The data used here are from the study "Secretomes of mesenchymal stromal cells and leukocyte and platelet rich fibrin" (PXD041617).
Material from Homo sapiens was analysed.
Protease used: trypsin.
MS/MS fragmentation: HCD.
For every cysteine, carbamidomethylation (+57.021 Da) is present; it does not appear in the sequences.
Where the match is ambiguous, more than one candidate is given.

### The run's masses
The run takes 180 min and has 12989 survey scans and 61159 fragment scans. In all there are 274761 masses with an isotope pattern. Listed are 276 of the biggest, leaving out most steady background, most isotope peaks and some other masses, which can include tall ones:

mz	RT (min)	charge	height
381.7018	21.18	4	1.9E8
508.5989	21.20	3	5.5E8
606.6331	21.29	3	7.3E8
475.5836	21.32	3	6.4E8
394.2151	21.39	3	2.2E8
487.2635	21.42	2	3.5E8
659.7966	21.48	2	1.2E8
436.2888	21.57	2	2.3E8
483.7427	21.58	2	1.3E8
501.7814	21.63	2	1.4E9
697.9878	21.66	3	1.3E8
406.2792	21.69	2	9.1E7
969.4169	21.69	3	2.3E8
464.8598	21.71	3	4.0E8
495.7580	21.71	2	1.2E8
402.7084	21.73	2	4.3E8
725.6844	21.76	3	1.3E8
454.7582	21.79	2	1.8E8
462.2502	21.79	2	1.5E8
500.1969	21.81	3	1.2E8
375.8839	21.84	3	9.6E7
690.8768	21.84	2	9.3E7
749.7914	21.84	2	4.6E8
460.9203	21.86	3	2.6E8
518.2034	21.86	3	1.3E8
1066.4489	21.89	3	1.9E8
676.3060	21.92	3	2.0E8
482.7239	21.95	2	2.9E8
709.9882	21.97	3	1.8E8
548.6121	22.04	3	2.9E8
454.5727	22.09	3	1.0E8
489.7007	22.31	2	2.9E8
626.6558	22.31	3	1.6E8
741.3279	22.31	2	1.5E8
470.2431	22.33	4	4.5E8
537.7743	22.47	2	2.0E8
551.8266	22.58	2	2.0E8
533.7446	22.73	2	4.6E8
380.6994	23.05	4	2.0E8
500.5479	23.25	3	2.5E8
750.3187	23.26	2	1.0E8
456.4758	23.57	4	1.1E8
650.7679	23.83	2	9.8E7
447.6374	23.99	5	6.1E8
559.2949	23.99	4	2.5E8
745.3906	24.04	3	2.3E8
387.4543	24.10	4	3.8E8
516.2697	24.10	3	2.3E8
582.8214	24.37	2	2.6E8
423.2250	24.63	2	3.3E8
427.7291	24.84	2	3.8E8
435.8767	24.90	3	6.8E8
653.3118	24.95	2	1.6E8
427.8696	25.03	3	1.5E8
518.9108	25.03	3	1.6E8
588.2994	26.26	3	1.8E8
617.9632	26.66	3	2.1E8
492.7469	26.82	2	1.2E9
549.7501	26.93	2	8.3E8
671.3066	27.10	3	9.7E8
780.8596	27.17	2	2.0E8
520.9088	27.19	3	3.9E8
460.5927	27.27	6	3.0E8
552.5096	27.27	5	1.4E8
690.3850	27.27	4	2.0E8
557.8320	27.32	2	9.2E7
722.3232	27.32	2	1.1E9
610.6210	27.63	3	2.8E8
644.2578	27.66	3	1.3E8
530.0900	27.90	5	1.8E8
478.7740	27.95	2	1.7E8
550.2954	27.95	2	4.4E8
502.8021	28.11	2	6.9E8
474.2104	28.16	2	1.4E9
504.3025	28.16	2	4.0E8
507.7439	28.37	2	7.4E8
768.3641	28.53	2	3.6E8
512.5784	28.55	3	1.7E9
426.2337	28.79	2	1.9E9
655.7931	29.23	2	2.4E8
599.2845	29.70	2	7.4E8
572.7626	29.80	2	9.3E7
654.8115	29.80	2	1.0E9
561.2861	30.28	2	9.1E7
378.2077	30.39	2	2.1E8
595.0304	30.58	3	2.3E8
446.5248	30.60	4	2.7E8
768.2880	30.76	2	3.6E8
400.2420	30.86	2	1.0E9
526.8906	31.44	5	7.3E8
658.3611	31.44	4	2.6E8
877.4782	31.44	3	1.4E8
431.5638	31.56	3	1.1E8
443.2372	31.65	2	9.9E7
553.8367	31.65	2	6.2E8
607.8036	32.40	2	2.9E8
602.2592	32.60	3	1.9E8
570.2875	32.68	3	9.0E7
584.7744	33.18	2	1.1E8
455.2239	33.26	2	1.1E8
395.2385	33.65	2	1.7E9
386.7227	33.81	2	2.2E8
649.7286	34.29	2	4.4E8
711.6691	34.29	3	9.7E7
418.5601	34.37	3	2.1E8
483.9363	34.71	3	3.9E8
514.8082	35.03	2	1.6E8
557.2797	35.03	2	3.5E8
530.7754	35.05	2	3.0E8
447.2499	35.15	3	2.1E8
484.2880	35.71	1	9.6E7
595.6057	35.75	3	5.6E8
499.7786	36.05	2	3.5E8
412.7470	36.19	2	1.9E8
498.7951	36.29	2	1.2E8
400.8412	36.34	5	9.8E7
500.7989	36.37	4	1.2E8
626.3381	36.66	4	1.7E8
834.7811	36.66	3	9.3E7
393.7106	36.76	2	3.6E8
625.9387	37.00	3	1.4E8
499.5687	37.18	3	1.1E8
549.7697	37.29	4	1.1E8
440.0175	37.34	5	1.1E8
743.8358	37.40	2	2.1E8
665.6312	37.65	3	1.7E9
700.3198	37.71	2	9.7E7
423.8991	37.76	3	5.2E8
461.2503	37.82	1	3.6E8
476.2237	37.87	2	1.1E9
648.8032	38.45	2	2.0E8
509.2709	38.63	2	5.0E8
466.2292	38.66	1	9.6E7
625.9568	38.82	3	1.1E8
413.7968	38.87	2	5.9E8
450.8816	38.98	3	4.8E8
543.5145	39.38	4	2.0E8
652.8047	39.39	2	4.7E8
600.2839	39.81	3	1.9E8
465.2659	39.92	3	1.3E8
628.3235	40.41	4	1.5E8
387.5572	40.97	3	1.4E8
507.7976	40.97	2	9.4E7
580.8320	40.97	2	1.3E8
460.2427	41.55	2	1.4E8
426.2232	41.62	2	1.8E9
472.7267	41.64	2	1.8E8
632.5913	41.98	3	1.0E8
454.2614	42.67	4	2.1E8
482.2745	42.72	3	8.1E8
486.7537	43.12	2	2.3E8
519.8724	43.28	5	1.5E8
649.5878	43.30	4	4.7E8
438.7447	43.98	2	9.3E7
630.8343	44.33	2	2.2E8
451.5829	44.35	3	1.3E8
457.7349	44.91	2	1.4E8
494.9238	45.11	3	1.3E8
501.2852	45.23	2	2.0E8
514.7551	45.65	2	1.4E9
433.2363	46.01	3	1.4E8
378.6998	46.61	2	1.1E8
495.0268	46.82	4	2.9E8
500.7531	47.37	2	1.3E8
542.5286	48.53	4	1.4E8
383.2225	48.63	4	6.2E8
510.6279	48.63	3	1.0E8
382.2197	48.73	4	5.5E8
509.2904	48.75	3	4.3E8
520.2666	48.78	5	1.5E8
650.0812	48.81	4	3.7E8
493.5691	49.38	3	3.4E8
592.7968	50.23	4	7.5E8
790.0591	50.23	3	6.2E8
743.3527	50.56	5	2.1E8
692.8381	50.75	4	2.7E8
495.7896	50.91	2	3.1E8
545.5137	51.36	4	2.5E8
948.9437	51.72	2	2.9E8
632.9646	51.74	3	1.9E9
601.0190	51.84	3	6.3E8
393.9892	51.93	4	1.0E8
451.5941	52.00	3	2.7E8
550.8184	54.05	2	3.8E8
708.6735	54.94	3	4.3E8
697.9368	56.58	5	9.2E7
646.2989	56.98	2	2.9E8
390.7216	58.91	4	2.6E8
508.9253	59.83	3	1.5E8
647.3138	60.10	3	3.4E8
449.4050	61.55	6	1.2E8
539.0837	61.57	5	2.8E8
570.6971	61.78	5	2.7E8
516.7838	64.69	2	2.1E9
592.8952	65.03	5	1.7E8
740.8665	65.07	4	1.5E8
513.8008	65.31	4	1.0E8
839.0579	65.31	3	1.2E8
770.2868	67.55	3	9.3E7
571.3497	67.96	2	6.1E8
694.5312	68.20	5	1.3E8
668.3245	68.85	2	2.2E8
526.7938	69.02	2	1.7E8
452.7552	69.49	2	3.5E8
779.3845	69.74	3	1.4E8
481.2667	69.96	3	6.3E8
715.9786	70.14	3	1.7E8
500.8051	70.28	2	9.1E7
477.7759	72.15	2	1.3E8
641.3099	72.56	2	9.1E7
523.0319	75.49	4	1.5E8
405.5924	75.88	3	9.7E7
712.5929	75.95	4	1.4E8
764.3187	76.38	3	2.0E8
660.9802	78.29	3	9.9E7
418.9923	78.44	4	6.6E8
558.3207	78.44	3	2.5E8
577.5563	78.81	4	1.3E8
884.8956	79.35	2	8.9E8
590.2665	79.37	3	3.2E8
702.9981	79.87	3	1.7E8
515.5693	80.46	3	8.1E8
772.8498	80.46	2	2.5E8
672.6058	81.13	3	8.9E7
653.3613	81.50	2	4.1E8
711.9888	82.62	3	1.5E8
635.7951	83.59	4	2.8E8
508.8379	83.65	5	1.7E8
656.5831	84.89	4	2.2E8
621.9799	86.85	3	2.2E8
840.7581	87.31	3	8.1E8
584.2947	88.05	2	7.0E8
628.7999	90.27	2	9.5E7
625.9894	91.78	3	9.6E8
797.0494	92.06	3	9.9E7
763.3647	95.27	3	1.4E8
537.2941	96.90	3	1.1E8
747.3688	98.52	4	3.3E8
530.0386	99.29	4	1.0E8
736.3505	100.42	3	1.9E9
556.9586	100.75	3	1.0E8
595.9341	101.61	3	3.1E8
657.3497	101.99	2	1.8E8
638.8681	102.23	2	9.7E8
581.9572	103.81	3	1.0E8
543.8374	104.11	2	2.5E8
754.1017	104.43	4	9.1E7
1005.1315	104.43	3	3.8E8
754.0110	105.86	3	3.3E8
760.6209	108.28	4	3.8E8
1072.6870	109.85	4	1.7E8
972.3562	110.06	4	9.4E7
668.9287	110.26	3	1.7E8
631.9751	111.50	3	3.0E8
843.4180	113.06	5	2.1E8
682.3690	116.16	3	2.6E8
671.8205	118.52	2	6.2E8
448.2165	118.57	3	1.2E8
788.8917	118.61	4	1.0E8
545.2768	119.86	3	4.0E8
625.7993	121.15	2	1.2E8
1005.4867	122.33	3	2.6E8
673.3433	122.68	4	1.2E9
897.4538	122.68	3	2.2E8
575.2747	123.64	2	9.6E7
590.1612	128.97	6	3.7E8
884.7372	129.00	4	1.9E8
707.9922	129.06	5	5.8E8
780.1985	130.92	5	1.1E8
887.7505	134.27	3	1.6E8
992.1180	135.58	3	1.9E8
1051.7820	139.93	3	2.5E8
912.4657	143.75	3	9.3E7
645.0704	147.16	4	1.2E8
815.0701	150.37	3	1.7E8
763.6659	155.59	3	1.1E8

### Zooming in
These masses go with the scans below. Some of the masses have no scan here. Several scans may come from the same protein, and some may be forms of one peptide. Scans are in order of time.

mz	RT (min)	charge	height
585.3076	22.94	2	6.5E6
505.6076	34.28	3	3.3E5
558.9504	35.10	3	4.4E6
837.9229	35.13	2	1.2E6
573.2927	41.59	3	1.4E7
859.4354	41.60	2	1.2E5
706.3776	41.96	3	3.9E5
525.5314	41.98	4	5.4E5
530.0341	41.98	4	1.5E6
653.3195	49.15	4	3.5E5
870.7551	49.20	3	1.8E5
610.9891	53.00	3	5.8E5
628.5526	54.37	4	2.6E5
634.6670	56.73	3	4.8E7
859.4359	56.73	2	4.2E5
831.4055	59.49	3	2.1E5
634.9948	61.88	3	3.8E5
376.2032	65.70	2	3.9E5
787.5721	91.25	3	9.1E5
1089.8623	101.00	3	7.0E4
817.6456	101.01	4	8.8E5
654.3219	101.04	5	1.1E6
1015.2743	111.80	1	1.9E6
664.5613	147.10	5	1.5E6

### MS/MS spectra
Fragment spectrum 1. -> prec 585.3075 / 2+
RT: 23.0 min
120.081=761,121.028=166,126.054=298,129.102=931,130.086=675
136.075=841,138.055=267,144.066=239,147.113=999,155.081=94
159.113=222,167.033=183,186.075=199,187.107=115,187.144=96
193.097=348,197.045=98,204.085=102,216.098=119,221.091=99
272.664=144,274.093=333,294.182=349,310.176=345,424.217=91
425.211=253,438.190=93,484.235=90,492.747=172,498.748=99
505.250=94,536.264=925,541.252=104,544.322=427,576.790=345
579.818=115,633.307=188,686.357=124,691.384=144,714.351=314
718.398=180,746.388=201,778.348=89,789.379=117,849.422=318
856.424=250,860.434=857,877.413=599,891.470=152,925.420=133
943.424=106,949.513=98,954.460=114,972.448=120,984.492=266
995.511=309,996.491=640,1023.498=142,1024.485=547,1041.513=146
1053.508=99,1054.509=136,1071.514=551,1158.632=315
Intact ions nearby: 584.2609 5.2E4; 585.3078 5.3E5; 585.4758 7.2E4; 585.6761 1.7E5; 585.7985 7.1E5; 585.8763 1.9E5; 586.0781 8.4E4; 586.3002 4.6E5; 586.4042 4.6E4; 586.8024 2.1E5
Interpreted peaks: 147.11 (y1 +K) | 310.18 (y2 +Y) | 424.22 (y3 +N) | 949.51 (y7) | 221.09 (b2 +GY) | 505.25 (b4 +QR) | 633.31 (b5 +Q) | 746.39 (b6 +L) | 860.43 (b7 +N) | 1023.50 (b8 +Y) | 129.10 (y1-H2O) | 130.09 (y1-NH3) | 193.10 (a2) | 718.40 (a6) | 576.79 (precursor-NH3++) | 136.08 (immonium Y)
Hits:
1. GYQRQLNYK, 0.99
Source protein: Alpha-2-macroglobulin (A2M, P01023) (or a close relative)

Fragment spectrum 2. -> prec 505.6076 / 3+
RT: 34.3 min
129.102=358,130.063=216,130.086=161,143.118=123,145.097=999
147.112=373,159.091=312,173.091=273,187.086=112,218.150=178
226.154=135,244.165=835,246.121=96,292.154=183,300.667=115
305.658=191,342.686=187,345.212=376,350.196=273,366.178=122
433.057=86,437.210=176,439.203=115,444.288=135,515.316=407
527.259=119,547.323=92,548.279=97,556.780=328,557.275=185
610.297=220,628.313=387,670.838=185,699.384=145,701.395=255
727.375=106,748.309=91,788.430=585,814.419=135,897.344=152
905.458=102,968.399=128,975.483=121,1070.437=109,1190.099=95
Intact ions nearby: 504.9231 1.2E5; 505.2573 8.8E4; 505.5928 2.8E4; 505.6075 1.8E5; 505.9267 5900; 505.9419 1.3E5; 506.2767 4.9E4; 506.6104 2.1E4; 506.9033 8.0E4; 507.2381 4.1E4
Interpreted peaks: 147.11 (y1 +K) | 244.17 (y2 +P) | 345.21 (y3 +T) | 515.32 (y5 +AV) | 701.40 (y6 +W) | 788.43 (y7 +S) | 527.26 (b5) | 628.31 (b6 +T) | 727.38 (b7 +V) | 814.42 (b8 +S) | 129.10 (y1-H2O) | 130.09 (y1-NH3) | 226.15 (y2-H2O) | 342.69 (y6-NH3++) | 610.30 (b6-H2O) | 305.66 (b6-H2O++) | 699.38 (a7) | 159.09 (immonium W)
Hits:
1. ANGRQTVSWAVTPK, 0.99
Source protein: Alpha-2-macroglobulin (A2M, P01023)

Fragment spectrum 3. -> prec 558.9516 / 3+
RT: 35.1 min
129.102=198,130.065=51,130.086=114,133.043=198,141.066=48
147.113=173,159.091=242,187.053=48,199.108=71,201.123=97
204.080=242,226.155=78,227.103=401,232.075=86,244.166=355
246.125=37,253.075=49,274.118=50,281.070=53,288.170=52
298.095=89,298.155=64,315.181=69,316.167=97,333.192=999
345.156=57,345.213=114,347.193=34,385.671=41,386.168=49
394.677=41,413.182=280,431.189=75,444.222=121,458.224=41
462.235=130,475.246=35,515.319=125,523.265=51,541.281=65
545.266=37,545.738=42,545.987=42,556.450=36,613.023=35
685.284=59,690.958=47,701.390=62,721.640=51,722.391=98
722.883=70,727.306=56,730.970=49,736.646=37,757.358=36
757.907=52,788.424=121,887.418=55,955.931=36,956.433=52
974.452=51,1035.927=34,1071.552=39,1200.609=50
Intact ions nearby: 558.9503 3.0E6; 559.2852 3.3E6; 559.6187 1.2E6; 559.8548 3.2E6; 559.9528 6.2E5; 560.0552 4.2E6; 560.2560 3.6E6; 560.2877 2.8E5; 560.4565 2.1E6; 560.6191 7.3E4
Against scan 2, the neutral mass is about 160.03 Da heavier. Recurring here: that scan's y1, y2, y3, y5 and y7. Shifted by that mass: that scan's b7 to 887.42 (b8 here), b8 to 974.45 (b9 here).
Interpreted peaks: 147.11 (y1 +K) | 244.17 (y2 +P) | 345.21 (y3 +T) | 515.32 (y5 +AV) | 788.42 (y7 +SW) | 722.39 (y13++) | 757.91 (y14++ +A) | 232.08 (b2 +CA) | 394.68 (b7++) | 887.42 (b8 +V) | 974.45 (b9 +S) | 129.10 (y1-H2O) | 130.09 (y1-NH3) | 226.16 (y2-H2O) | 385.67 (b7-H2O++) | 386.17 (b7-NH3++) | 956.43 (b9-H2O) | 133.04 (a1) | 204.08 (a2) | 345.16 (internal-SWA) | 444.22 (internal-VSWA) | 159.09 (immonium W)
Hits:
1. CANGRQTVSWAVTPK, 0.99
Source protein: Alpha-2-macroglobulin (A2M, P01023)

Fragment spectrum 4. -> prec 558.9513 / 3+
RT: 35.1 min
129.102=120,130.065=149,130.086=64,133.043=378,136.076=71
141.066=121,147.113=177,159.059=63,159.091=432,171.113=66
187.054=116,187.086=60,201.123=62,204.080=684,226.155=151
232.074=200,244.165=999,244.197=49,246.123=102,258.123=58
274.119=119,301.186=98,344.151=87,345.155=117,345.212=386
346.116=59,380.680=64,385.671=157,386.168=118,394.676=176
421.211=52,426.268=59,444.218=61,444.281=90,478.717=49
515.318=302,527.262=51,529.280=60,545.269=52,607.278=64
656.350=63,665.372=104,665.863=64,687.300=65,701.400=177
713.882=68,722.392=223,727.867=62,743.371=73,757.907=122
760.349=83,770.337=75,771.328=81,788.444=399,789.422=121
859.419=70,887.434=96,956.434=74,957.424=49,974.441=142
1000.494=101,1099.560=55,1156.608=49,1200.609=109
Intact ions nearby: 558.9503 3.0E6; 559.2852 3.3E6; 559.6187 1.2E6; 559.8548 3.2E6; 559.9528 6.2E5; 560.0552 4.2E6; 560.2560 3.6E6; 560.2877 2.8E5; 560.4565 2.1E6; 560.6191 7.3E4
Same precursor as scan 3 and at about the same time. Shared peaks include that scan's b7++, b9, y1, y2, y3, y5, y13++ and y14++.
Interpreted peaks: 147.11 (y1 +K) | 244.17 (y2 +P) | 345.21 (y3 +T) | 444.28 (y4 +V) | 515.32 (y5 +A) | 701.40 (y6 +W) | 788.44 (y7 +S) | 665.37 (y12++) | 722.39 (y13++ +N) | 757.91 (y14++ +A) | 232.07 (b2 +CA) | 346.12 (b3 +N) | 687.30 (b6 +GRQ) | 344.15 (b6++) | 394.68 (b7++ +T) | 444.22 (b8++ +V) | 974.44 (b9 +S) | 129.10 (y1-H2O) | 130.09 (y1-NH3) | 226.16 (y2-H2O) | 426.27 (y4-H2O) | 1099.56 (y10-NH3) | 656.35 (y12-H2O++) | 713.88 (y13-NH3++) | 770.34 (b7-H2O) | 771.33 (b7-NH3) | 385.67 (b7-H2O++) | 386.17 (b7-NH3++) | 956.43 (b9-H2O) | 957.42 (b9-NH3) | 478.72 (b9-H2O++) | 607.28 (b11-H2O++) | 133.04 (a1) | 204.08 (a2) | 171.11 (internal-AV) | 201.12 (internal-TV) | 246.12 (internal-SW-CO) | 258.12 (internal-WA) | 274.12 (internal-SW) | 345.16 (internal-SWA) | 159.09 (immonium W)
Hits:
1. CANGRQTVSWAVTPK, 0.99
Source protein: Alpha-2-macroglobulin (A2M, P01023)

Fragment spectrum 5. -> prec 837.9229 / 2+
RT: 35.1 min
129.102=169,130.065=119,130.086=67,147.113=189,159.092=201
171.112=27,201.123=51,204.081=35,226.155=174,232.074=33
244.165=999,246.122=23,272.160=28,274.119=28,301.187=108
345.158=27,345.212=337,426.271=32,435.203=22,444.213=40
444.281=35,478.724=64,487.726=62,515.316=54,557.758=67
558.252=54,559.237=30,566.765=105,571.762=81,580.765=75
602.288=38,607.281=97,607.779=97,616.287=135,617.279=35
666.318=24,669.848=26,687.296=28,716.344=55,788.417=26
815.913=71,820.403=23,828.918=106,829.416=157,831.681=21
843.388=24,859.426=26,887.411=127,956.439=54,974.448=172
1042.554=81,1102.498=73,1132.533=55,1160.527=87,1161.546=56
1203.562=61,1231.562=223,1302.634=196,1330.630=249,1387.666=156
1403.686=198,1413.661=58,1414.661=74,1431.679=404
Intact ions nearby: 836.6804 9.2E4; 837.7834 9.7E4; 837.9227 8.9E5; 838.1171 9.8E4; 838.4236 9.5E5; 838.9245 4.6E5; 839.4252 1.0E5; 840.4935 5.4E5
The same neutral mass as scan 4, at another charge and at about the same time. Recurring here: scan 4's b6, b8++, b9, y1, y2, y3, y4 and y5.
Interpreted peaks: 147.11 (y1 +K) | 244.17 (y2 +P) | 345.21 (y3 +T) | 444.28 (y4 +V) | 515.32 (y5 +A) | 232.07 (b2 +CA) | 559.24 (b5 +NGR) | 687.30 (b6 +Q) | 887.41 (b8 +TV) | 444.21 (b8++) | 974.45 (b9 +S) | 487.73 (b9++) | 1160.53 (b10 +W) | 580.77 (b10++) | 1231.56 (b11 +A) | 616.29 (b11++) | 1330.63 (b12 +V) | 1431.68 (b13 +T) | 716.34 (b13++) | 129.10 (y1-H2O) | 130.09 (y1-NH3) | 226.16 (y2-H2O) | 426.27 (y4-H2O) | 435.20 (b8-H2O++) | 956.44 (b9-H2O) | 478.72 (b9-H2O++) | 571.76 (b10-H2O++) | 607.28 (b11-H2O++) | 607.78 (b11-NH3++) | 1413.66 (b13-H2O) | 1414.66 (b13-NH3) | 204.08 (a2) | 1132.53 (a10) | 1203.56 (a11) | 1302.63 (a12) | 1403.69 (a13) | 828.92 (precursor-H2O++) | 829.42 (precursor-NH3++) | 171.11 (internal-AV) | 201.12 (internal-TV) | 246.12 (internal-SW-CO) | 272.16 (internal-AVT) | 274.12 (internal-SW) | 159.09 (immonium W)
Hits:
1. CANGRQTVSWAVTPK, 0.99
Source protein: Alpha-2-macroglobulin (A2M, P01023)

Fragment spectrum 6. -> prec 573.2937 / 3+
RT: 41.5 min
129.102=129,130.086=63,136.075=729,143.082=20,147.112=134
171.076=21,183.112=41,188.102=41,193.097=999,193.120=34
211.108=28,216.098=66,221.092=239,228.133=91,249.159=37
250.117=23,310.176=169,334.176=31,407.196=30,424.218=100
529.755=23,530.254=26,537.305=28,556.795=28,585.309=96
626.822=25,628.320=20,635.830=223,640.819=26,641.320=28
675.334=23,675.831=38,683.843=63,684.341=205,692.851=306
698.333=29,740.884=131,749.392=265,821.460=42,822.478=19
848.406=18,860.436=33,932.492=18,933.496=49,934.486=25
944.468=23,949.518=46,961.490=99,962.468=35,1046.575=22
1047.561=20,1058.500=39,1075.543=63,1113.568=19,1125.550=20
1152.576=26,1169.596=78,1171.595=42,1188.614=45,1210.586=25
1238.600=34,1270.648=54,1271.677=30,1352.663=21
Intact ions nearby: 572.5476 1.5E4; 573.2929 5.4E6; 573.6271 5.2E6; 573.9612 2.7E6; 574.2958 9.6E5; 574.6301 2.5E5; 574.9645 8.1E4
Compared with scan 1, this peptide measures about 548.26 Da heavier. The peaks in common include that scan's b2, y1, y2, y3 and y7.
Interpreted peaks: 147.11 (y1 +K) | 310.18 (y2 +Y) | 424.22 (y3 +N) | 537.31 (y4 +L) | 821.46 (y6 +RQ) | 949.52 (y7 +Q) | 556.80 (y8++ +Y) | 1169.60 (y9 +G) | 585.31 (y9++) | 1270.65 (y10 +T) | 635.83 (y10++) | 692.85 (y11++ +N) | 749.39 (y12++ +L) | 221.09 (b2 +GY) | 334.18 (b3 +L) | 129.10 (y1-H2O) | 130.09 (y1-NH3) | 407.20 (y3-NH3) | 932.49 (y7-NH3) | 1152.58 (y9-NH3) | 626.82 (y10-H2O++) | 683.84 (y11-H2O++) | 684.34 (y11-NH3++) | 740.88 (y12-NH3++) | 193.10 (a2) | 188.10 (internal-NT-CO) | 216.10 (internal-NT) | 228.13 (internal-LN) | 136.08 (immonium Y)
Hits:
1. GYLNTGYQRQLNYK, 0.99
Source protein: Alpha-2-macroglobulin (A2M, P01023)

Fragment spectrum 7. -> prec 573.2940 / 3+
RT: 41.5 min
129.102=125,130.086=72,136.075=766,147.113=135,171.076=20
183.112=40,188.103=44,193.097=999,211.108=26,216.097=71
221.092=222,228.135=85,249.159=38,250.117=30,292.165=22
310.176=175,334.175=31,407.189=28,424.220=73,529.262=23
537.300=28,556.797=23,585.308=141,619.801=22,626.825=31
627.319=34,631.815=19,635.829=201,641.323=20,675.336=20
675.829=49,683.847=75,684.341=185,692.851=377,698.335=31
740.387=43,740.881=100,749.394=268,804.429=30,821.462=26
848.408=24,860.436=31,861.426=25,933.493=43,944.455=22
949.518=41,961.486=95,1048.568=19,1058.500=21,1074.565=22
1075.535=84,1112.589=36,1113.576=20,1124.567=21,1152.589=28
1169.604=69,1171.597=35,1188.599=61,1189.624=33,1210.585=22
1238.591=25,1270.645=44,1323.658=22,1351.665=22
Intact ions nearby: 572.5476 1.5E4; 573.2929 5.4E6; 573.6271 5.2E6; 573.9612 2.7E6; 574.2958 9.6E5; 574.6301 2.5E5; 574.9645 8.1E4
Same precursor as scan 6 and at about the same time. Shared peaks include scan 6's y7, y8++, y9, y9++, y10, y10++, y11++ and y12++.
Interpreted peaks: 147.11 (y1 +K) | 310.18 (y2 +Y) | 424.22 (y3 +N) | 537.30 (y4 +L) | 821.46 (y6 +RQ) | 949.52 (y7 +Q) | 1112.59 (y8 +Y) | 556.80 (y8++) | 1169.60 (y9 +G) | 585.31 (y9++) | 1270.65 (y10 +T) | 635.83 (y10++) | 692.85 (y11++ +N) | 749.39 (y12++ +L) | 221.09 (b2 +GY) | 334.18 (b3 +L) | 129.10 (y1-H2O) | 130.09 (y1-NH3) | 292.17 (y2-H2O) | 407.19 (y3-NH3) | 804.43 (y6-NH3) | 1152.59 (y9-NH3) | 626.83 (y10-H2O++) | 627.32 (y10-NH3++) | 683.85 (y11-H2O++) | 684.34 (y11-NH3++) | 740.39 (y12-H2O++) | 740.88 (y12-NH3++) | 193.10 (a2) | 188.10 (internal-NT-CO) | 216.10 (internal-NT) | 228.14 (internal-LN) | 136.08 (immonium Y)
Hits:
1. GYLNTGYQRQLNYK, 0.99
Source protein: Alpha-2-macroglobulin (A2M, P01023)

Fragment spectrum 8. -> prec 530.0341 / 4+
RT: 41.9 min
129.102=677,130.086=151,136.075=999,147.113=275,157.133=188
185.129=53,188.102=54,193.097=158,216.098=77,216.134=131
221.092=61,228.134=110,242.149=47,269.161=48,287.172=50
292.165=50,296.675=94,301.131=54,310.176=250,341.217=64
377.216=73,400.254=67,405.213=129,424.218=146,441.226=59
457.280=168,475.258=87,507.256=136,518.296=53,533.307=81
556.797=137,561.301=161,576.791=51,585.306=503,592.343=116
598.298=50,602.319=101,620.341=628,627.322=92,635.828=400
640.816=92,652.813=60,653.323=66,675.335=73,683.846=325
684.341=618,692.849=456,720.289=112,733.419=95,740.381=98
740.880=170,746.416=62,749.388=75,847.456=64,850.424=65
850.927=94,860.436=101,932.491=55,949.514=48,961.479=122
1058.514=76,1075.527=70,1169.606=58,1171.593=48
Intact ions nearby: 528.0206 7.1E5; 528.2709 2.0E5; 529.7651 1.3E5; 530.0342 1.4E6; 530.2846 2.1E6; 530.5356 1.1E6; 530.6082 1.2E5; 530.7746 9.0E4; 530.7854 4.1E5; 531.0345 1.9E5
Relative to scan 7, the neutral mass is about 399.25 Da heavier. The peaks in common include scan 7's y3, y7, y8++, y9, y9++, y10++, y11++ and y12++. Shifted by that mass: that scan's b2 to 620.34 (b6 here), b3 to 733.42 (b7 here).
Interpreted peaks: 147.11 (y1 +K) | 310.18 (y2 +Y) | 424.22 (y3 +N) | 949.51 (y7) | 475.26 (y7++) | 556.80 (y8++ +Y) | 1169.61 (y9 +G) | 585.31 (y9++) | 635.83 (y10++ +T) | 692.85 (y11++ +N) | 749.39 (y12++ +L) | 216.13 (b2 +SK) | 287.17 (b3 +A) | 400.25 (b4 +I) | 457.28 (b5 +G) | 620.34 (b6 +Y) | 733.42 (b7 +L) | 847.46 (b8 +N) | 129.10 (y1-H2O) | 130.09 (y1-NH3) | 292.17 (y2-H2O) | 932.49 (y7-NH3) | 576.79 (y9-NH3++) | 627.32 (y10-NH3++) | 683.85 (y11-H2O++) | 684.34 (y11-NH3++) | 740.38 (y12-H2O++) | 740.88 (y12-NH3++) | 850.42 (y14-H2O++) | 850.93 (y14-NH3++) | 269.16 (b3-H2O) | 602.32 (b6-H2O) | 592.34 (a6) | 157.13 (internal-AI-CO) | 185.13 (internal-AI) | 188.10 (internal-NT-CO) | 193.10 (internal-GY-CO) | 216.10 (internal-NT) | 221.09 (internal-GY) | 228.13 (internal-LN) | 242.15 (internal-QL) | 405.21 (internal-AIGY) | 136.08 (immonium Y)
Hits:
1. SKAIGYLNTGYQRQLNYK, 0.99
Source protein: Alpha-2-macroglobulin (A2M, P01023)

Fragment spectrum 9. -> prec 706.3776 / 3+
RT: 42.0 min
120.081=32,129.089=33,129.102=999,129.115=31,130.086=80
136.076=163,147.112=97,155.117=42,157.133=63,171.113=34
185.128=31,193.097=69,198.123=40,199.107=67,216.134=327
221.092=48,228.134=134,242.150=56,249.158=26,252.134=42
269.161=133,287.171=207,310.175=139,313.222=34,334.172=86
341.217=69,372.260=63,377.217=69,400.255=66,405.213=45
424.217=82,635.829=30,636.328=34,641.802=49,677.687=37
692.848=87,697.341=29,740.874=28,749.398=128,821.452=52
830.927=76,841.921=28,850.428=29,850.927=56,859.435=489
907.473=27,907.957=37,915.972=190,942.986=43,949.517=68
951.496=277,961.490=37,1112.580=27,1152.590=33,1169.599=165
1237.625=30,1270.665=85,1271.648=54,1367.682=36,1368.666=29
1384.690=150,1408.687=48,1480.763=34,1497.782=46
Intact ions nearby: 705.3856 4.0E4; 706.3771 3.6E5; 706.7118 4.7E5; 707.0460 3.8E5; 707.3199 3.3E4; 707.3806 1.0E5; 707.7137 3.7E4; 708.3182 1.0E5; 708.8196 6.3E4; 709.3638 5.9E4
The same neutral mass as scan 8, at another charge and at about the same time. The peaks in common include that scan's y1, y2, y3, y7, y9, y10++, y11++ and y12++.
Interpreted peaks: 147.11 (y1 +K) | 310.18 (y2 +Y) | 424.22 (y3 +N) | 821.45 (y6 +RQL) | 949.52 (y7 +Q) | 1112.58 (y8 +Y) | 1169.60 (y9 +G) | 1270.67 (y10 +T) | 635.83 (y10++) | 1384.69 (y11 +N) | 692.85 (y11++) | 1497.78 (y12 +L) | 749.40 (y12++) | 830.93 (y13++ +Y) | 859.44 (y14++ +G) | 915.97 (y15++ +I) | 951.50 (y16++ +A) | 216.13 (b2 +SK) | 287.17 (b3 +A) | 400.26 (b4 +I) | 129.10 (y1-H2O) | 130.09 (y1-NH3) | 1152.59 (y9-NH3) | 1367.68 (y11-NH3) | 1480.76 (y12-NH3) | 740.87 (y12-NH3++) | 850.43 (y14-H2O++) | 850.93 (y14-NH3++) | 907.47 (y15-NH3++) | 942.99 (y16-NH3++) | 198.12 (b2-H2O) | 199.11 (b2-NH3) | 269.16 (b3-H2O) | 372.26 (a4) | 157.13 (internal-AI-CO) | 171.11 (internal-IG) | 185.13 (internal-AI) | 193.10 (internal-GY-CO) | 221.09 (internal-GY) | 228.13 (internal-LN) | 242.15 (internal-QL) | 313.22 (internal-KAI) | 334.17 (internal-IGY) | 405.21 (internal-AIGY) | 129.12 (immonium R) | 136.08 (immonium Y) | 636.33 (y10++ 13C)
Hits:
1. SKAIGYLNTGYQRQLNYK, 0.99
Source protein: Alpha-2-macroglobulin (A2M, P01023)

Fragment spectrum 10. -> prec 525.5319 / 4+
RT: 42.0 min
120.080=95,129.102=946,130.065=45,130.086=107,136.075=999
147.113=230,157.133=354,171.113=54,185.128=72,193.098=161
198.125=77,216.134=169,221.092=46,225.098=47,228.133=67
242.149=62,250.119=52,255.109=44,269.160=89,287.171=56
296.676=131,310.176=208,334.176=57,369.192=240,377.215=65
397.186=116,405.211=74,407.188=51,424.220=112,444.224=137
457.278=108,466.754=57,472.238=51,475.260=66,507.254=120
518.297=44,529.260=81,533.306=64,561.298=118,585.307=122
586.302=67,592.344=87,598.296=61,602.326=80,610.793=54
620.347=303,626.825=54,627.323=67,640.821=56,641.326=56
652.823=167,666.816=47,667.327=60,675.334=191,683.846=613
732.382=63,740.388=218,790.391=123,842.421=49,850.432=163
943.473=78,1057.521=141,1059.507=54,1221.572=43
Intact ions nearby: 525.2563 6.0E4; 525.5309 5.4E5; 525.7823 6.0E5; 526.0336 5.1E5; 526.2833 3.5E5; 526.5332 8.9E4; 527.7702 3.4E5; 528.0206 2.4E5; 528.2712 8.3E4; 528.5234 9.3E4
Compared with scan 8, this peptide measures about 18.01 Da lighter. Recurring here: that scan's b2, b3, b5, y1, y2, y3, y7++ and y9++. Moved by the same mass, divided by the ion's charge: that scan's y10++ to 626.83, y11++ to 683.85, y12++ to 740.39.
Interpreted peaks: 147.11 (y1 +K) | 310.18 (y2 +Y) | 424.22 (y3 +N) | 475.26 (y7++) | 585.31 (y9++ +GY) | 626.83 (y10++ +T[Dehydrated]) | 683.85 (y11++ +N) | 740.39 (y12++ +L) | 850.43 (y14++ +GY) | 216.13 (b2 +SK) | 287.17 (b3 +A) | 457.28 (b5 +IG) | 129.10 (y1-H2O) | 130.09 (y1-NH3) | 466.75 (y7-NH3++) | 675.33 (y11-NH3++) | 198.13 (b2-H2O) | 602.33 (b6-H2O) | 157.13 (internal-AI-CO) | 171.11 (internal-IG) | 185.13 (internal-AI) | 193.10 (internal-GY-CO) | 221.09 (internal-GY) | 228.13 (internal-LN) | 242.15 (internal-QL) | 255.11 (internal-NT[Dehydrated]G) | 334.18 (internal-IGY) | 405.21 (internal-AIGY) | 136.08 (immonium Y) | 627.32 (y10++ 13C)
Hits:
1. SKAIGYLNT[Dehydrated]GYQRQLNYK, 0.90
Source protein: Alpha-2-macroglobulin (A2M, P01023)

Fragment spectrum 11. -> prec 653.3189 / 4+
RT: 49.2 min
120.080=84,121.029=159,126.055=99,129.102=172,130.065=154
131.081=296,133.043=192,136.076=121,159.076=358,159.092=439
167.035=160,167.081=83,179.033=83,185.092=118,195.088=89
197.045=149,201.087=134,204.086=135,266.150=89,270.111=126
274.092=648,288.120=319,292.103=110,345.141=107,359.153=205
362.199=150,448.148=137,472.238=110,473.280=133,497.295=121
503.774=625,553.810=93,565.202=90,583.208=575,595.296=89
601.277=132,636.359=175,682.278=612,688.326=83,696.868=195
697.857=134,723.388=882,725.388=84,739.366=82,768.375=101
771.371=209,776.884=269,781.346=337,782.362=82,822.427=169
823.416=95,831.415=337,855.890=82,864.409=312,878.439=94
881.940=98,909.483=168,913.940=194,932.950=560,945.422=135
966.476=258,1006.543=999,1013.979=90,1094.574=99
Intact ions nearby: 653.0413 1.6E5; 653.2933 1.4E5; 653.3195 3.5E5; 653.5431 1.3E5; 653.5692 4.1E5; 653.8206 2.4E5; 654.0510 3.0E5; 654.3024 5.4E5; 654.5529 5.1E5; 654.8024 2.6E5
Interpreted peaks: 497.30 (y4) | 723.39 (y6 +PE) | 362.20 (y6++) | 909.48 (y8 +SV) | 1006.54 (y9 +P) | 503.77 (y9++) | 696.87 (y13++) | 776.88 (y14++ +C) | 159.08 (b2 +SA) | 288.12 (b3 +E) | 359.15 (b4 +A) | 472.24 (b5 +L) | 601.28 (b6 +E) | 688.33 (b7 +S) | 945.42 (b9 +QE) | 129.10 (y1-H2O) | 768.38 (y14-NH3++) | 270.11 (b3-H2O) | 131.08 (a2) | 345.14 (internal-ESQ) | 448.15 (internal-CGTE) | 133.04 (immonium C(cam))
Hits:
1. SAEALESQELCGTEVPSVPEHGRK, 0.99
Source protein: Alpha-2-macroglobulin (A2M, P01023)

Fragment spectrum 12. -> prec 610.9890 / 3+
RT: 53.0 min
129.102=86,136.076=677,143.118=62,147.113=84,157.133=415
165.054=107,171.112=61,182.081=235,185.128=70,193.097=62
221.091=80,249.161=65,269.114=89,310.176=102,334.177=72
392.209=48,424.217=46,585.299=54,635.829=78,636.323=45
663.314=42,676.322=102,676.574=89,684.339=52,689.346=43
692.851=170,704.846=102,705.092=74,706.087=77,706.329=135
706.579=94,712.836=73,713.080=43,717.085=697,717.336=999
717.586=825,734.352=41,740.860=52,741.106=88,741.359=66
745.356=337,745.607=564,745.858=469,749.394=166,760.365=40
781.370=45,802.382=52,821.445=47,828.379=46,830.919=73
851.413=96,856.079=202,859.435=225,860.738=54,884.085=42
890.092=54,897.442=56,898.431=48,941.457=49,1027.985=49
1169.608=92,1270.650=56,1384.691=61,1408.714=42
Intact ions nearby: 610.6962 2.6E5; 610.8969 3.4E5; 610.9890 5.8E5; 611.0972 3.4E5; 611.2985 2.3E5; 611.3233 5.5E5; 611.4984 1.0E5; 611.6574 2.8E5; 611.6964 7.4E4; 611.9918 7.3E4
Against scan 7, this peptide measures about 113.09 Da heavier. Recurring here: that scan's y1, y2, y3, y9, y10, y10++, y11++ and y12++. Moved by the same mass: scan 7's b2 to 334.18 (b3 here).
Interpreted peaks: 147.11 (y1 +K) | 310.18 (y2 +Y) | 424.22 (y3 +N) | 1169.61 (y9) | 1270.65 (y10 +T) | 635.83 (y10++) | 1384.69 (y11 +N) | 692.85 (y11++) | 749.39 (y12++ +L) | 830.92 (y13++ +Y) | 859.44 (y14++ +G) | 171.11 (b2 +IG) | 334.18 (b3 +Y) | 129.10 (y1-H2O) | 684.34 (y11-NH3++) | 143.12 (a2) | 136.08 (immonium Y)
Hits:
1. IGYLNTGYQRQLNYK, 0.99
Source protein: Alpha-2-macroglobulin (A2M, P01023)

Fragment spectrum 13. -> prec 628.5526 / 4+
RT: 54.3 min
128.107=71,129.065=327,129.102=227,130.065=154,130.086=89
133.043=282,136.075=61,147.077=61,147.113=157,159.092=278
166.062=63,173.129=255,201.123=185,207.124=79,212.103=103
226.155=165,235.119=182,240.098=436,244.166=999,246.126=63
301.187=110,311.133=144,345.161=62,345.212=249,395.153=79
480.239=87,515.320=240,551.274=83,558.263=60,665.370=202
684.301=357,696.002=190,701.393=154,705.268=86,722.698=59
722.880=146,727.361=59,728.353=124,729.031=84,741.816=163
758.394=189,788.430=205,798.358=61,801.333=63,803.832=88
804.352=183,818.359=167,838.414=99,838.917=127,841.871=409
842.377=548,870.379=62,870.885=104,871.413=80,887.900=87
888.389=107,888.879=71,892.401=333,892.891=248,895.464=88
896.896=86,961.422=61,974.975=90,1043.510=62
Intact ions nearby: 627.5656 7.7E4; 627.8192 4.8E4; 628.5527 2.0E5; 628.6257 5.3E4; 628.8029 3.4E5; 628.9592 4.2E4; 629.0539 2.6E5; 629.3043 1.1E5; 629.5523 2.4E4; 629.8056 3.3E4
Compared with scan 3, this peptide measures about 836.35 Da heavier. The peaks in common include scan 3's y1, y2, y3, y5 and y7.
Interpreted peaks: 147.11 (y1 +K) | 244.17 (y2 +P) | 345.21 (y3 +T) | 515.32 (y5 +AV) | 701.39 (y6 +W) | 788.43 (y7 +S) | 665.37 (y12++) | 722.88 (y13++ +N[Deamidated]) | 758.39 (y14++ +A) | 838.41 (y15++ +C) | 974.98 (y17++ +CI) | 1043.51 (y18++ +H) | 696.00 (y18+++) | 728.35 (y19+++ +P) | 129.10 (y1-H2O) | 130.09 (y1-NH3) | 226.16 (y2-H2O) | 240.10 (b2-H2O) | 311.13 (b3-H2O) | 705.27 (b6-H2O) | 818.36 (b7-H2O) | 803.83 (b14-H2O++) | 896.90 (b16-H2O++) | 173.13 (internal-TV-CO) | 201.12 (internal-TV) | 207.12 (internal-PH-CO) | 235.12 (internal-PH) | 345.16 (internal-ICA) | 133.04 (immonium C(cam)) | 159.09 (immonium W) | 838.92 (y15++ 13C)
Hits:
1. EQAPHCICAN[Deamidated]GRQTVSWAVTPK, 0.98
Source protein: Alpha-2-macroglobulin (A2M, P01023)

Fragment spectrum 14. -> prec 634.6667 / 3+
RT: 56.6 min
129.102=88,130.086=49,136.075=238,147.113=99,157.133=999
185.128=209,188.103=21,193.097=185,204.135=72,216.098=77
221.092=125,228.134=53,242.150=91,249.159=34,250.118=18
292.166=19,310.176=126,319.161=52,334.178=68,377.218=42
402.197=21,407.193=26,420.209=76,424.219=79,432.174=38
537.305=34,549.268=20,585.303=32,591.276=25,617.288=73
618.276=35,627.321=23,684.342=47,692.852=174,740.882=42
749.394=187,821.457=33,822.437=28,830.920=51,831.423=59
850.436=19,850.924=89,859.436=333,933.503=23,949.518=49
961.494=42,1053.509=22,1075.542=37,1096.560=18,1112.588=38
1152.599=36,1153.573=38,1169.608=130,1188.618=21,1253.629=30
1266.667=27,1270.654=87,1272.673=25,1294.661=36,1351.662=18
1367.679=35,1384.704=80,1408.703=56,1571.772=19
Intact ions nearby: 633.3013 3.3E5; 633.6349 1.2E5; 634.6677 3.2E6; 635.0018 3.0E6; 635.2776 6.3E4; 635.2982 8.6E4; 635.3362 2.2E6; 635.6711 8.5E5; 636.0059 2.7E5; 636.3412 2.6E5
Against scan 12, this peptide measures about 71.03 Da heavier. Shared peaks include that scan's y3, y9, y10, y11, y11++, y12++, y13++ and y14++. Shifted by that mass: that scan's b2 to 242.15 (b3 here).
Interpreted peaks: 147.11 (y1 +K) | 310.18 (y2 +Y) | 424.22 (y3 +N) | 537.31 (y4 +L) | 821.46 (y6 +RQ) | 949.52 (y7 +Q) | 1112.59 (y8 +Y) | 1169.61 (y9 +G) | 585.30 (y9++) | 1270.65 (y10 +T) | 1384.70 (y11 +N) | 692.85 (y11++) | 749.39 (y12++ +L) | 830.92 (y13++ +Y) | 859.44 (y14++ +G) | 185.13 (b2 +AI) | 242.15 (b3 +G) | 129.10 (y1-H2O) | 130.09 (y1-NH3) | 292.17 (y2-H2O) | 407.19 (y3-NH3) | 1253.63 (y10-NH3) | 627.32 (y10-NH3++) | 1367.68 (y11-NH3) | 684.34 (y11-NH3++) | 740.88 (y12-NH3++) | 850.44 (y14-H2O++) | 850.92 (y14-NH3++) | 157.13 (a2) | 188.10 (internal-NT-CO) | 193.10 (internal-GY-CO) | 216.10 (internal-NT) | 221.09 (internal-GY) | 228.13 (internal-LN) | 334.18 (internal-IGY) | 136.08 (immonium Y) | 831.42 (y13++ 13C)
Hits:
1. AIGYLNTGYQRQLNYK, 0.99
Source protein: Alpha-2-macroglobulin (A2M, P01023)

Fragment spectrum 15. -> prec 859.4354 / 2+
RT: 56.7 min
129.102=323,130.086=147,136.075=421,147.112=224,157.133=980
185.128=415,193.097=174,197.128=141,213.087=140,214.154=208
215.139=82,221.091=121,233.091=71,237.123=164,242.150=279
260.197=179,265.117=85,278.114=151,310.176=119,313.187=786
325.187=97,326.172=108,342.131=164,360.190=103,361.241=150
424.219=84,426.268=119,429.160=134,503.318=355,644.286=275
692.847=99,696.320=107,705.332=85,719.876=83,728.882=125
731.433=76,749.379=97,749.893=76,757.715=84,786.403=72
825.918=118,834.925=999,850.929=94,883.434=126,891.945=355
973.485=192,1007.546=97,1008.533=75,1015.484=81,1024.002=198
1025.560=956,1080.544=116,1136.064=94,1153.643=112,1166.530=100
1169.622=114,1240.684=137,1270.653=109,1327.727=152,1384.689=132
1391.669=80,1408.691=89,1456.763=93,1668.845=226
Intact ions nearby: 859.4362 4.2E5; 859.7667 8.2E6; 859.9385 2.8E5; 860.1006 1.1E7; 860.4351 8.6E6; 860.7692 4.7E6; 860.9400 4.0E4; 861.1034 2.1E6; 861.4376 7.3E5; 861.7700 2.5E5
Same neutral mass as scan 6, in a different charge state, but 15 min later. Recurring here: scan 6's b2, y1, y2, y3, y10 and y11++.
Interpreted peaks: 147.11 (y1 +K) | 310.18 (y2 +Y) | 424.22 (y3 +N) | 1270.65 (y10) | 1384.69 (y11 +N) | 692.85 (y11++) | 221.09 (b2 +GY) | 1408.69 (b12) | 129.10 (y1-H2O) | 130.09 (y1-NH3) | 1391.67 (b12-NH3) | 193.10 (a2) | 850.93 (precursor-NH3++) | 136.08 (immonium Y)
Hits:
1. GYLNTGYQRQLNYK, 0.90
Source protein: Alpha-2-macroglobulin (A2M, P01023)

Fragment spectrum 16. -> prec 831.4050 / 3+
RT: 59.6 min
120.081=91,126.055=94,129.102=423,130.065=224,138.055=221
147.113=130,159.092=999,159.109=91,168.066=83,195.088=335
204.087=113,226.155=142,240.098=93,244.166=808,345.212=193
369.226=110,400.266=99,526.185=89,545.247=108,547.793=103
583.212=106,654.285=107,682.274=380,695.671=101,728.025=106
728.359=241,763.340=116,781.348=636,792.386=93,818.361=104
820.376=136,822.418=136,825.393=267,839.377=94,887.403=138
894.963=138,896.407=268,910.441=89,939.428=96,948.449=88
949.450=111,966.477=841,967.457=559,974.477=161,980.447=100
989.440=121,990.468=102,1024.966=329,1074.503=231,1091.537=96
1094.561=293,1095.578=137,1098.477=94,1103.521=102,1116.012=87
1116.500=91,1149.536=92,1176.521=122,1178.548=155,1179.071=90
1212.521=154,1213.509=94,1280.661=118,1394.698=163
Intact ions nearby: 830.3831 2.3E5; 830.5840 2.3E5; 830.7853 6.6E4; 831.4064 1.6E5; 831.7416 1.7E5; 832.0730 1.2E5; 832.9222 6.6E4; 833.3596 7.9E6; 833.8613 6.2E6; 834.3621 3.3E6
Interpreted peaks: 147.11 (y1 +K) | 244.17 (y2 +P) | 345.21 (y3 +T) | 974.48 (y17++) | 1091.54 (y19++ +PH) | 728.03 (y19+++) | 240.10 (b2 +[Glu->pyro-Glu]-EQ) | 545.25 (b5 +APH) | 818.36 (b7 +CI) | 896.41 (b16++) | 989.44 (b17++ +W) | 1024.97 (b18++ +A) | 1074.50 (b19++ +V) | 129.10 (y1-H2O) | 226.16 (y2-H2O) | 887.40 (b16-H2O++) | 980.45 (b17-H2O++) | 1116.01 (b20-H2O++) | 1116.50 (b20-NH3++) | 825.39 (precursor-H2O+++) | 159.09 (immonium W) | 728.36 (y19+++ 13C)
Hits:
1. [Glu->pyro-Glu]-EQAPHCICANGRQTVSWAVTPK, 0.35
2. none of these, 0.65
Source protein: Alpha-2-macroglobulin (A2M, P01023), if the peptide is right

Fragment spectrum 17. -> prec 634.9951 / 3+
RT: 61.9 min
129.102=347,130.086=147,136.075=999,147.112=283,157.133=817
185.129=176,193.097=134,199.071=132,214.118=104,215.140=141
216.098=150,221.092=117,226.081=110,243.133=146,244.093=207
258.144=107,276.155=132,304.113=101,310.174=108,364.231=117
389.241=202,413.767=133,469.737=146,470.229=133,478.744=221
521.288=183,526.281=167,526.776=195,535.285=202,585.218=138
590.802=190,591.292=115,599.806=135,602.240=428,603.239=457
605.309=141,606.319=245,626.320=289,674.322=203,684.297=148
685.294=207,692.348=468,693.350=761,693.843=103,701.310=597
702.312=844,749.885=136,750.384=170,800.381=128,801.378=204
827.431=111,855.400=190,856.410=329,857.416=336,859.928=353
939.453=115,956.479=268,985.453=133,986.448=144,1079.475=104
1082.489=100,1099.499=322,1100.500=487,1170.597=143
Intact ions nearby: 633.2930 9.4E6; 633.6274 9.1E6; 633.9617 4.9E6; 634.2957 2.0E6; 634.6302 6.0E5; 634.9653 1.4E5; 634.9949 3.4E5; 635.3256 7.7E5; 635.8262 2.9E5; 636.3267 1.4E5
Interpreted peaks: 147.11 (y1 +K) | 310.17 (y2 +Y) | 1170.60 (y9) | 693.35 (y11++ +NT) | 749.89 (y12++ +L) | 859.93 (y14++ +GY) | 185.13 (b2 +AI) | 129.10 (y1-H2O) | 130.09 (y1-NH3) | 157.13 (a2) | 136.08 (immonium Y) | 750.38 (y12++ 13C)
Hits:
1. AIGYLNTGYQRQLN[Deamidated]YK, 0.35
2. AIGYLNTGYQRQ[Deamidated]LNYK, 0.25
3. AIGYLNTGYQ[Deamidated]RQLNYK, 0.20
4. none of these, 0.20
These differ only in where the modification sits.
Source protein: Alpha-2-macroglobulin (A2M, P01023), if the peptide is right

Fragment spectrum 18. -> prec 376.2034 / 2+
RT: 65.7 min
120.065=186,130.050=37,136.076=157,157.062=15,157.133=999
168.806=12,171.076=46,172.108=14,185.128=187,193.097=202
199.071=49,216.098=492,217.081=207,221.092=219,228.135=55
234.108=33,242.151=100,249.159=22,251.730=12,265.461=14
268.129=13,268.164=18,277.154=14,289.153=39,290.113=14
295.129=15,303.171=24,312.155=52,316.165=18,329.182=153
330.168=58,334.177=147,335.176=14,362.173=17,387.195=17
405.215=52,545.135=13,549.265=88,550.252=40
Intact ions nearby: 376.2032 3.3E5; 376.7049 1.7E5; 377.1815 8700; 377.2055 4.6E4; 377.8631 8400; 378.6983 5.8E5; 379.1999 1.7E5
Compared with scan 14, the neutral mass is about 1150.59 Da lighter. Shared peaks include that scan's b2 and b3. Moved by the same mass: scan 14's y10 to 120.07 (y1 here).
Interpreted peaks: 120.07 (y1 +T) | 234.11 (y2 +N) | 185.13 (b2 +AI) | 242.15 (b3 +G) | 405.22 (b4 +Y) | 216.10 (y2-H2O) | 217.08 (y2-NH3) | 329.18 (y3-H2O) | 330.17 (y3-NH3) | 549.27 (y5-H2O) | 550.25 (y5-NH3) | 157.13 (a2) | 193.10 (internal-GY-CO) | 221.09 (internal-GY) | 228.14 (internal-LN) | 249.16 (internal-YL-CO) | 277.15 (internal-YL) | 334.18 (internal-IGY) | 136.08 (immonium Y)
Hits:
1. AIGYLNT, 0.95
Source protein: Alpha-2-macroglobulin (A2M, P01023)

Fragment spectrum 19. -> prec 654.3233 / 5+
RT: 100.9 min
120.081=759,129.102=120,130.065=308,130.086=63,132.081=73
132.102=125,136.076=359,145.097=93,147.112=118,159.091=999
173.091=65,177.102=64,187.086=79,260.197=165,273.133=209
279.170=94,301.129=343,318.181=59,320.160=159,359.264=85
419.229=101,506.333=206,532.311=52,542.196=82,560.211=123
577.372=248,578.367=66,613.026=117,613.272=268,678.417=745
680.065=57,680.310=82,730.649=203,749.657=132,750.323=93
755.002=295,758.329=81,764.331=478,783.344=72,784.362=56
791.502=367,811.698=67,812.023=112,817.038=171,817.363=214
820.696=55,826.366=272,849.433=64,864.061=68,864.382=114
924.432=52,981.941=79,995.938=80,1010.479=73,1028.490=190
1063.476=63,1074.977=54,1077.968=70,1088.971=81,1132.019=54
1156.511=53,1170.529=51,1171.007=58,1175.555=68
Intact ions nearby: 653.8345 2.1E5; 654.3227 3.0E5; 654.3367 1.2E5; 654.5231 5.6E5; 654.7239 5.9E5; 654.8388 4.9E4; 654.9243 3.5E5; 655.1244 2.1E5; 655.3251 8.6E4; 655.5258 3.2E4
Interpreted peaks: 147.11 (y1 +K) | 260.20 (y2 +L) | 359.26 (y3 +V) | 506.33 (y4 +F) | 577.37 (y5 +A) | 678.42 (y6 +T) | 791.50 (y7 +L) | 301.13 (b2 +HY) | 560.21 (b5 +DGS) | 730.65 (b19+++) | 764.33 (b20+++ +T) | 826.37 (b21+++ +W) | 864.06 (b22+++ +L) | 129.10 (y1-H2O) | 130.09 (y1-NH3) | 542.20 (b5-H2O) | 273.13 (a2) | 145.10 (internal-TA-CO) | 173.09 (internal-TA) | 318.18 (internal-AFV) | 320.16 (internal-TAF) | 419.23 (internal-TAFV) | 120.08 (immonium F) | 136.08 (immonium Y) | 159.09 (immonium W)
Hits:
1. HYDGSYSTFGERYGRNQGNTWLTAFVLK, 0.90
Source protein: Alpha-2-macroglobulin (A2M, P01023)

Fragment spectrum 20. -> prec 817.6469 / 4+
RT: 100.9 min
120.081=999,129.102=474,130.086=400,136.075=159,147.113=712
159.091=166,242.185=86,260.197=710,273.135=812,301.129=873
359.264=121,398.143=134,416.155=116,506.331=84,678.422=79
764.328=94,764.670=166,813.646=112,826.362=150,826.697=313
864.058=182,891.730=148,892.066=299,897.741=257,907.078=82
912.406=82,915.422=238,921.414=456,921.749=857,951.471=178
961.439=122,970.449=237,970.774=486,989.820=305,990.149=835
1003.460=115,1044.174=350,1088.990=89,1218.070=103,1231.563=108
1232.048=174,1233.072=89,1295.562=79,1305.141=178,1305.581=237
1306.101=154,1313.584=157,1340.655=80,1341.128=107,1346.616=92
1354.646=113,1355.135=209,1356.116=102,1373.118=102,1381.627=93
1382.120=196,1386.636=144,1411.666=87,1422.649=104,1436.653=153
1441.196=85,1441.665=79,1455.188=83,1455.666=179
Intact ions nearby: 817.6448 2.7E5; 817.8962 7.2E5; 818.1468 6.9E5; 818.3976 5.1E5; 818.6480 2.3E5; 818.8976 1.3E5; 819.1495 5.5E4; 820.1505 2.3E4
Same neutral mass as scan 19, in a different charge state and at about the same time. The peaks in common include that scan's b20+++, b21+++, b22+++, y1, y2, y3, y4 and y6.
Interpreted peaks: 147.11 (y1 +K) | 260.20 (y2 +L) | 359.26 (y3 +V) | 506.33 (y4 +F) | 678.42 (y6 +TA) | 951.47 (y25+++) | 989.82 (y26+++ +D) | 1044.17 (y27+++ +Y) | 301.13 (b2 +HY) | 416.16 (b3 +D) | 764.33 (b20+++) | 826.36 (b21+++ +W) | 1295.56 (b22++ +L) | 864.06 (b22+++) | 897.74 (b23+++ +T) | 1381.63 (b24++ +A) | 921.41 (b24+++) | 970.45 (b25+++ +F) | 1003.46 (b26+++ +V) | 129.10 (y1-H2O) | 130.09 (y1-NH3) | 242.19 (y2-H2O) | 398.14 (b3-H2O) | 1373.12 (b24-NH3++) | 273.14 (a2) | 120.08 (immonium F) | 136.08 (immonium Y) | 159.09 (immonium W) | 826.70 (b21+++ 13C) | 921.75 (b24+++ 13C) | 990.15 (y26+++ 13C) | 1382.12 (b24++ 13C)
Hits:
1. HYDGSYSTFGERYGRNQGNTWLTAFVLK, 0.90
Source protein: Alpha-2-macroglobulin (A2M, P01023)

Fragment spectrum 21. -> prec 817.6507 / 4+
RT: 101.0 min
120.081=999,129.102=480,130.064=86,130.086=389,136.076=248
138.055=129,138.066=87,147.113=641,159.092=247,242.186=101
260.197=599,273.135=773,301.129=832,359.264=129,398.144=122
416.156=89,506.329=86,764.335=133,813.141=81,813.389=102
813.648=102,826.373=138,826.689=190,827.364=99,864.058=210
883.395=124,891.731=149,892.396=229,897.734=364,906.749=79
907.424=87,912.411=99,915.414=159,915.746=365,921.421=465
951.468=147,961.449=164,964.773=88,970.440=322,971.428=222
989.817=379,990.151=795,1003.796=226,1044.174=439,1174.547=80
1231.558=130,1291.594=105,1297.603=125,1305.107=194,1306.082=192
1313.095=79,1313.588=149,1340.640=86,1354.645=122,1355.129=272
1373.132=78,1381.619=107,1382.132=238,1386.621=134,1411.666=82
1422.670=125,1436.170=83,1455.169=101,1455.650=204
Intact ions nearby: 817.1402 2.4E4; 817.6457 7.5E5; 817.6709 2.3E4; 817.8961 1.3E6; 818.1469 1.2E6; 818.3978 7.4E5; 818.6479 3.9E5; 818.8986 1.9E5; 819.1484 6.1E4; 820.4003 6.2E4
Same neutral mass as scan 19, at another charge and at about the same time. Shared peaks include that scan's b2, b20+++, b22+++, y1, y2, y3 and y4.
Interpreted peaks: 147.11 (y1 +K) | 260.20 (y2 +L) | 359.26 (y3 +V) | 506.33 (y4 +F) | 951.47 (y25+++) | 989.82 (y26+++ +D) | 1044.17 (y27+++ +Y) | 301.13 (b2 +HY) | 416.16 (b3 +D) | 764.34 (b20+++) | 864.06 (b22+++ +WL) | 897.73 (b23+++ +T) | 1381.62 (b24++ +A) | 921.42 (b24+++) | 1455.17 (b25++ +F) | 970.44 (b25+++) | 129.10 (y1-H2O) | 130.09 (y1-NH3) | 242.19 (y2-H2O) | 398.14 (b3-H2O) | 273.14 (a2) | 813.14 (precursor-H2O++++) | 813.39 (precursor-NH3++++) | 120.08 (immonium F) | 136.08 (immonium Y) | 159.09 (immonium W) | 990.15 (y26+++ 13C) | 1382.13 (b24++ 13C)
Hits:
1. HYDGSYSTFGERYGRNQGNTWLTAFVLK, 0.90
Source protein: Alpha-2-macroglobulin (A2M, P01023)

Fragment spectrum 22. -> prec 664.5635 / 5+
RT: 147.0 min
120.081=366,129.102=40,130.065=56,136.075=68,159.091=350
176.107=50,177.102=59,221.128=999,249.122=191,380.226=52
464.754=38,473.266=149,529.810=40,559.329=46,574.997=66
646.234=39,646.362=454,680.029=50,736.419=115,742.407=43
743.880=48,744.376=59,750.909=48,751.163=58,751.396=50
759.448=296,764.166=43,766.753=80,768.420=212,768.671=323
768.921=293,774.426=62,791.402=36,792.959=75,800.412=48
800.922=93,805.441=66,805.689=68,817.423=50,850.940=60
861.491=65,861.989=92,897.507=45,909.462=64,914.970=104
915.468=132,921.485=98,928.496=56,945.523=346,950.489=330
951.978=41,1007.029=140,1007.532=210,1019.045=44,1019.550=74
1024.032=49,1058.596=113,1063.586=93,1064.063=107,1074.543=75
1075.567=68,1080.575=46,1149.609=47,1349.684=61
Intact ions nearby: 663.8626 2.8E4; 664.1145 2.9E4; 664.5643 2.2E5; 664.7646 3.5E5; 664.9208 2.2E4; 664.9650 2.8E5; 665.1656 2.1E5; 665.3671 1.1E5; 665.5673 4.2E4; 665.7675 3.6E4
Interpreted peaks: 559.33 (y4) | 646.36 (y5 +S) | 759.45 (y6 +L) | 380.23 (y6++) | 945.52 (y7 +W) | 473.27 (y7++) | 529.81 (y8++ +I) | 736.42 (y12++) | 792.96 (y13++ +I) | 861.49 (y14++ +H) | 1019.05 (y17++ +DEA) | 249.12 (b2 +TF) | 909.46 (b8) | 1074.54 (b19++) | 129.10 (y1-H2O) | 928.50 (y7-NH3) | 464.75 (y7-NH3++) | 915.47 (b16-H2O++) | 221.13 (a2) | 120.08 (immonium F) | 136.08 (immonium Y) | 159.09 (immonium W) | 861.99 (y14++ 13C) | 1019.55 (y17++ 13C)
Hits:
1. TFAQARAYIFIDEAHITQALIWLSQRQK, 0.90
Source protein: Alpha-2-macroglobulin (A2M, P01023)

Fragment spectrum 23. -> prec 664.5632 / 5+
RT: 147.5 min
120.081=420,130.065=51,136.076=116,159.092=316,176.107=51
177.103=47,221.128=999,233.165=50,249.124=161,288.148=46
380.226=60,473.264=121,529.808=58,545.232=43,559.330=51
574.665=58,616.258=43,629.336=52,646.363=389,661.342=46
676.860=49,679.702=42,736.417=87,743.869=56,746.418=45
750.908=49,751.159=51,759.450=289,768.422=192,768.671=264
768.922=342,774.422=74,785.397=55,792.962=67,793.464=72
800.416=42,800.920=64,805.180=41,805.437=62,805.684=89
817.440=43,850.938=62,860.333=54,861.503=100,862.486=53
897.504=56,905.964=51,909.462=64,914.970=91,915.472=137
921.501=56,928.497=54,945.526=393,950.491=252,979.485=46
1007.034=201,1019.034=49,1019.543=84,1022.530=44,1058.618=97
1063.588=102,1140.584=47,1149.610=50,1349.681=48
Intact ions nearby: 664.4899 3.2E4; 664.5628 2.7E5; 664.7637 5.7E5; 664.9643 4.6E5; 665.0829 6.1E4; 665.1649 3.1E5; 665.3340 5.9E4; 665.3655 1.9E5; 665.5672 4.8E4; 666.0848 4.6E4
The same precursor as scan 22. Shared peaks include scan 22's y6++, y7, y7++, y8++, y12++, y13++, y14++ and y17++.
Interpreted peaks: 559.33 (y4) | 646.36 (y5 +S) | 759.45 (y6 +L) | 380.23 (y6++) | 945.53 (y7 +W) | 473.26 (y7++) | 1058.62 (y8 +I) | 529.81 (y8++) | 736.42 (y12++) | 792.96 (y13++ +I) | 861.50 (y14++ +H) | 574.67 (y14+++) | 1019.03 (y17++ +DEA) | 679.70 (y17+++) | 249.12 (b2 +TF) | 909.46 (b8) | 1022.53 (b9 +I) | 629.34 (y5-NH3) | 928.50 (y7-NH3) | 915.47 (b16-H2O++) | 221.13 (a2) | 120.08 (immonium F) | 136.08 (immonium Y) | 159.09 (immonium W) | 793.46 (y13++ 13C) | 1019.54 (y17++ 13C)
Hits:
1. TFAQARAYIFIDEAHITQALIWLSQRQK, 0.90
Source protein: Alpha-2-macroglobulin (A2M, P01023)

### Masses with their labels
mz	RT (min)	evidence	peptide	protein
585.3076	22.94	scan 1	GYQRQLNYK	A2M (or a close relative)
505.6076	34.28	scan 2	ANGRQTVSWAVTPK	A2M
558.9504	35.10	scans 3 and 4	CANGRQTVSWAVTPK	A2M
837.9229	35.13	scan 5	CANGRQTVSWAVTPK	A2M
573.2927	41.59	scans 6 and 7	GYLNTGYQRQLNYK	A2M
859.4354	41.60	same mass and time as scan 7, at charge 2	GYLNTGYQRQLNYK	A2M
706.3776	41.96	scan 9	SKAIGYLNTGYQRQLNYK	A2M
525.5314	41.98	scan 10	SKAIGYLNT[Dehydrated]GYQRQLNYK	A2M
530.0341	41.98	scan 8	SKAIGYLNTGYQRQLNYK	A2M
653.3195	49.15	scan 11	SAEALESQELCGTEVPSVPEHGRK	A2M
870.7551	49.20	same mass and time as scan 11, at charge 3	SAEALESQELCGTEVPSVPEHGRK	A2M
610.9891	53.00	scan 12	IGYLNTGYQRQLNYK	A2M
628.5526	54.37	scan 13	EQAPHCICAN[Deamidated]GRQTVSWAVTPK	A2M
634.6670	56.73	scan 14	AIGYLNTGYQRQLNYK	A2M
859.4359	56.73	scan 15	GYLNTGYQRQLNYK	A2M
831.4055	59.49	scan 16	[Glu->pyro-Glu]-EQAPHCICANGRQTVSWAVTPK (only a guess)	A2M, if the peptide is right
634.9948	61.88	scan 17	AIGYLNTGYQRQLN[Deamidated]YK (only a guess)	A2M, if the peptide is right
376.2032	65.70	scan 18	AIGYLNT	A2M
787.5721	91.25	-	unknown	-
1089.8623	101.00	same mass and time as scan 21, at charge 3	HYDGSYSTFGERYGRNQGNTWLTAFVLK	A2M
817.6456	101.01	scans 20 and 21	HYDGSYSTFGERYGRNQGNTWLTAFVLK	A2M
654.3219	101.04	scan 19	HYDGSYSTFGERYGRNQGNTWLTAFVLK	A2M
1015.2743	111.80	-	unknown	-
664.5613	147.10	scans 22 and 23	TFAQARAYIFIDEAHITQALIWLSQRQK	A2M

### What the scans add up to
- Scans 1, 2, 3, 4, 5, 6, 7, 8, 9, 10, 11, 12, 13, 14, 15, 18, 19, 20, 21, 22 and 23: 12 peptides of Alpha-2-macroglobulin (A2M, P01023). These scans cover residues 842-863, 873-896 and 1002-1075 of its 1474 residues. 1 of the peptides could also come from a close relative. Scans 16 and 17 may belong here too.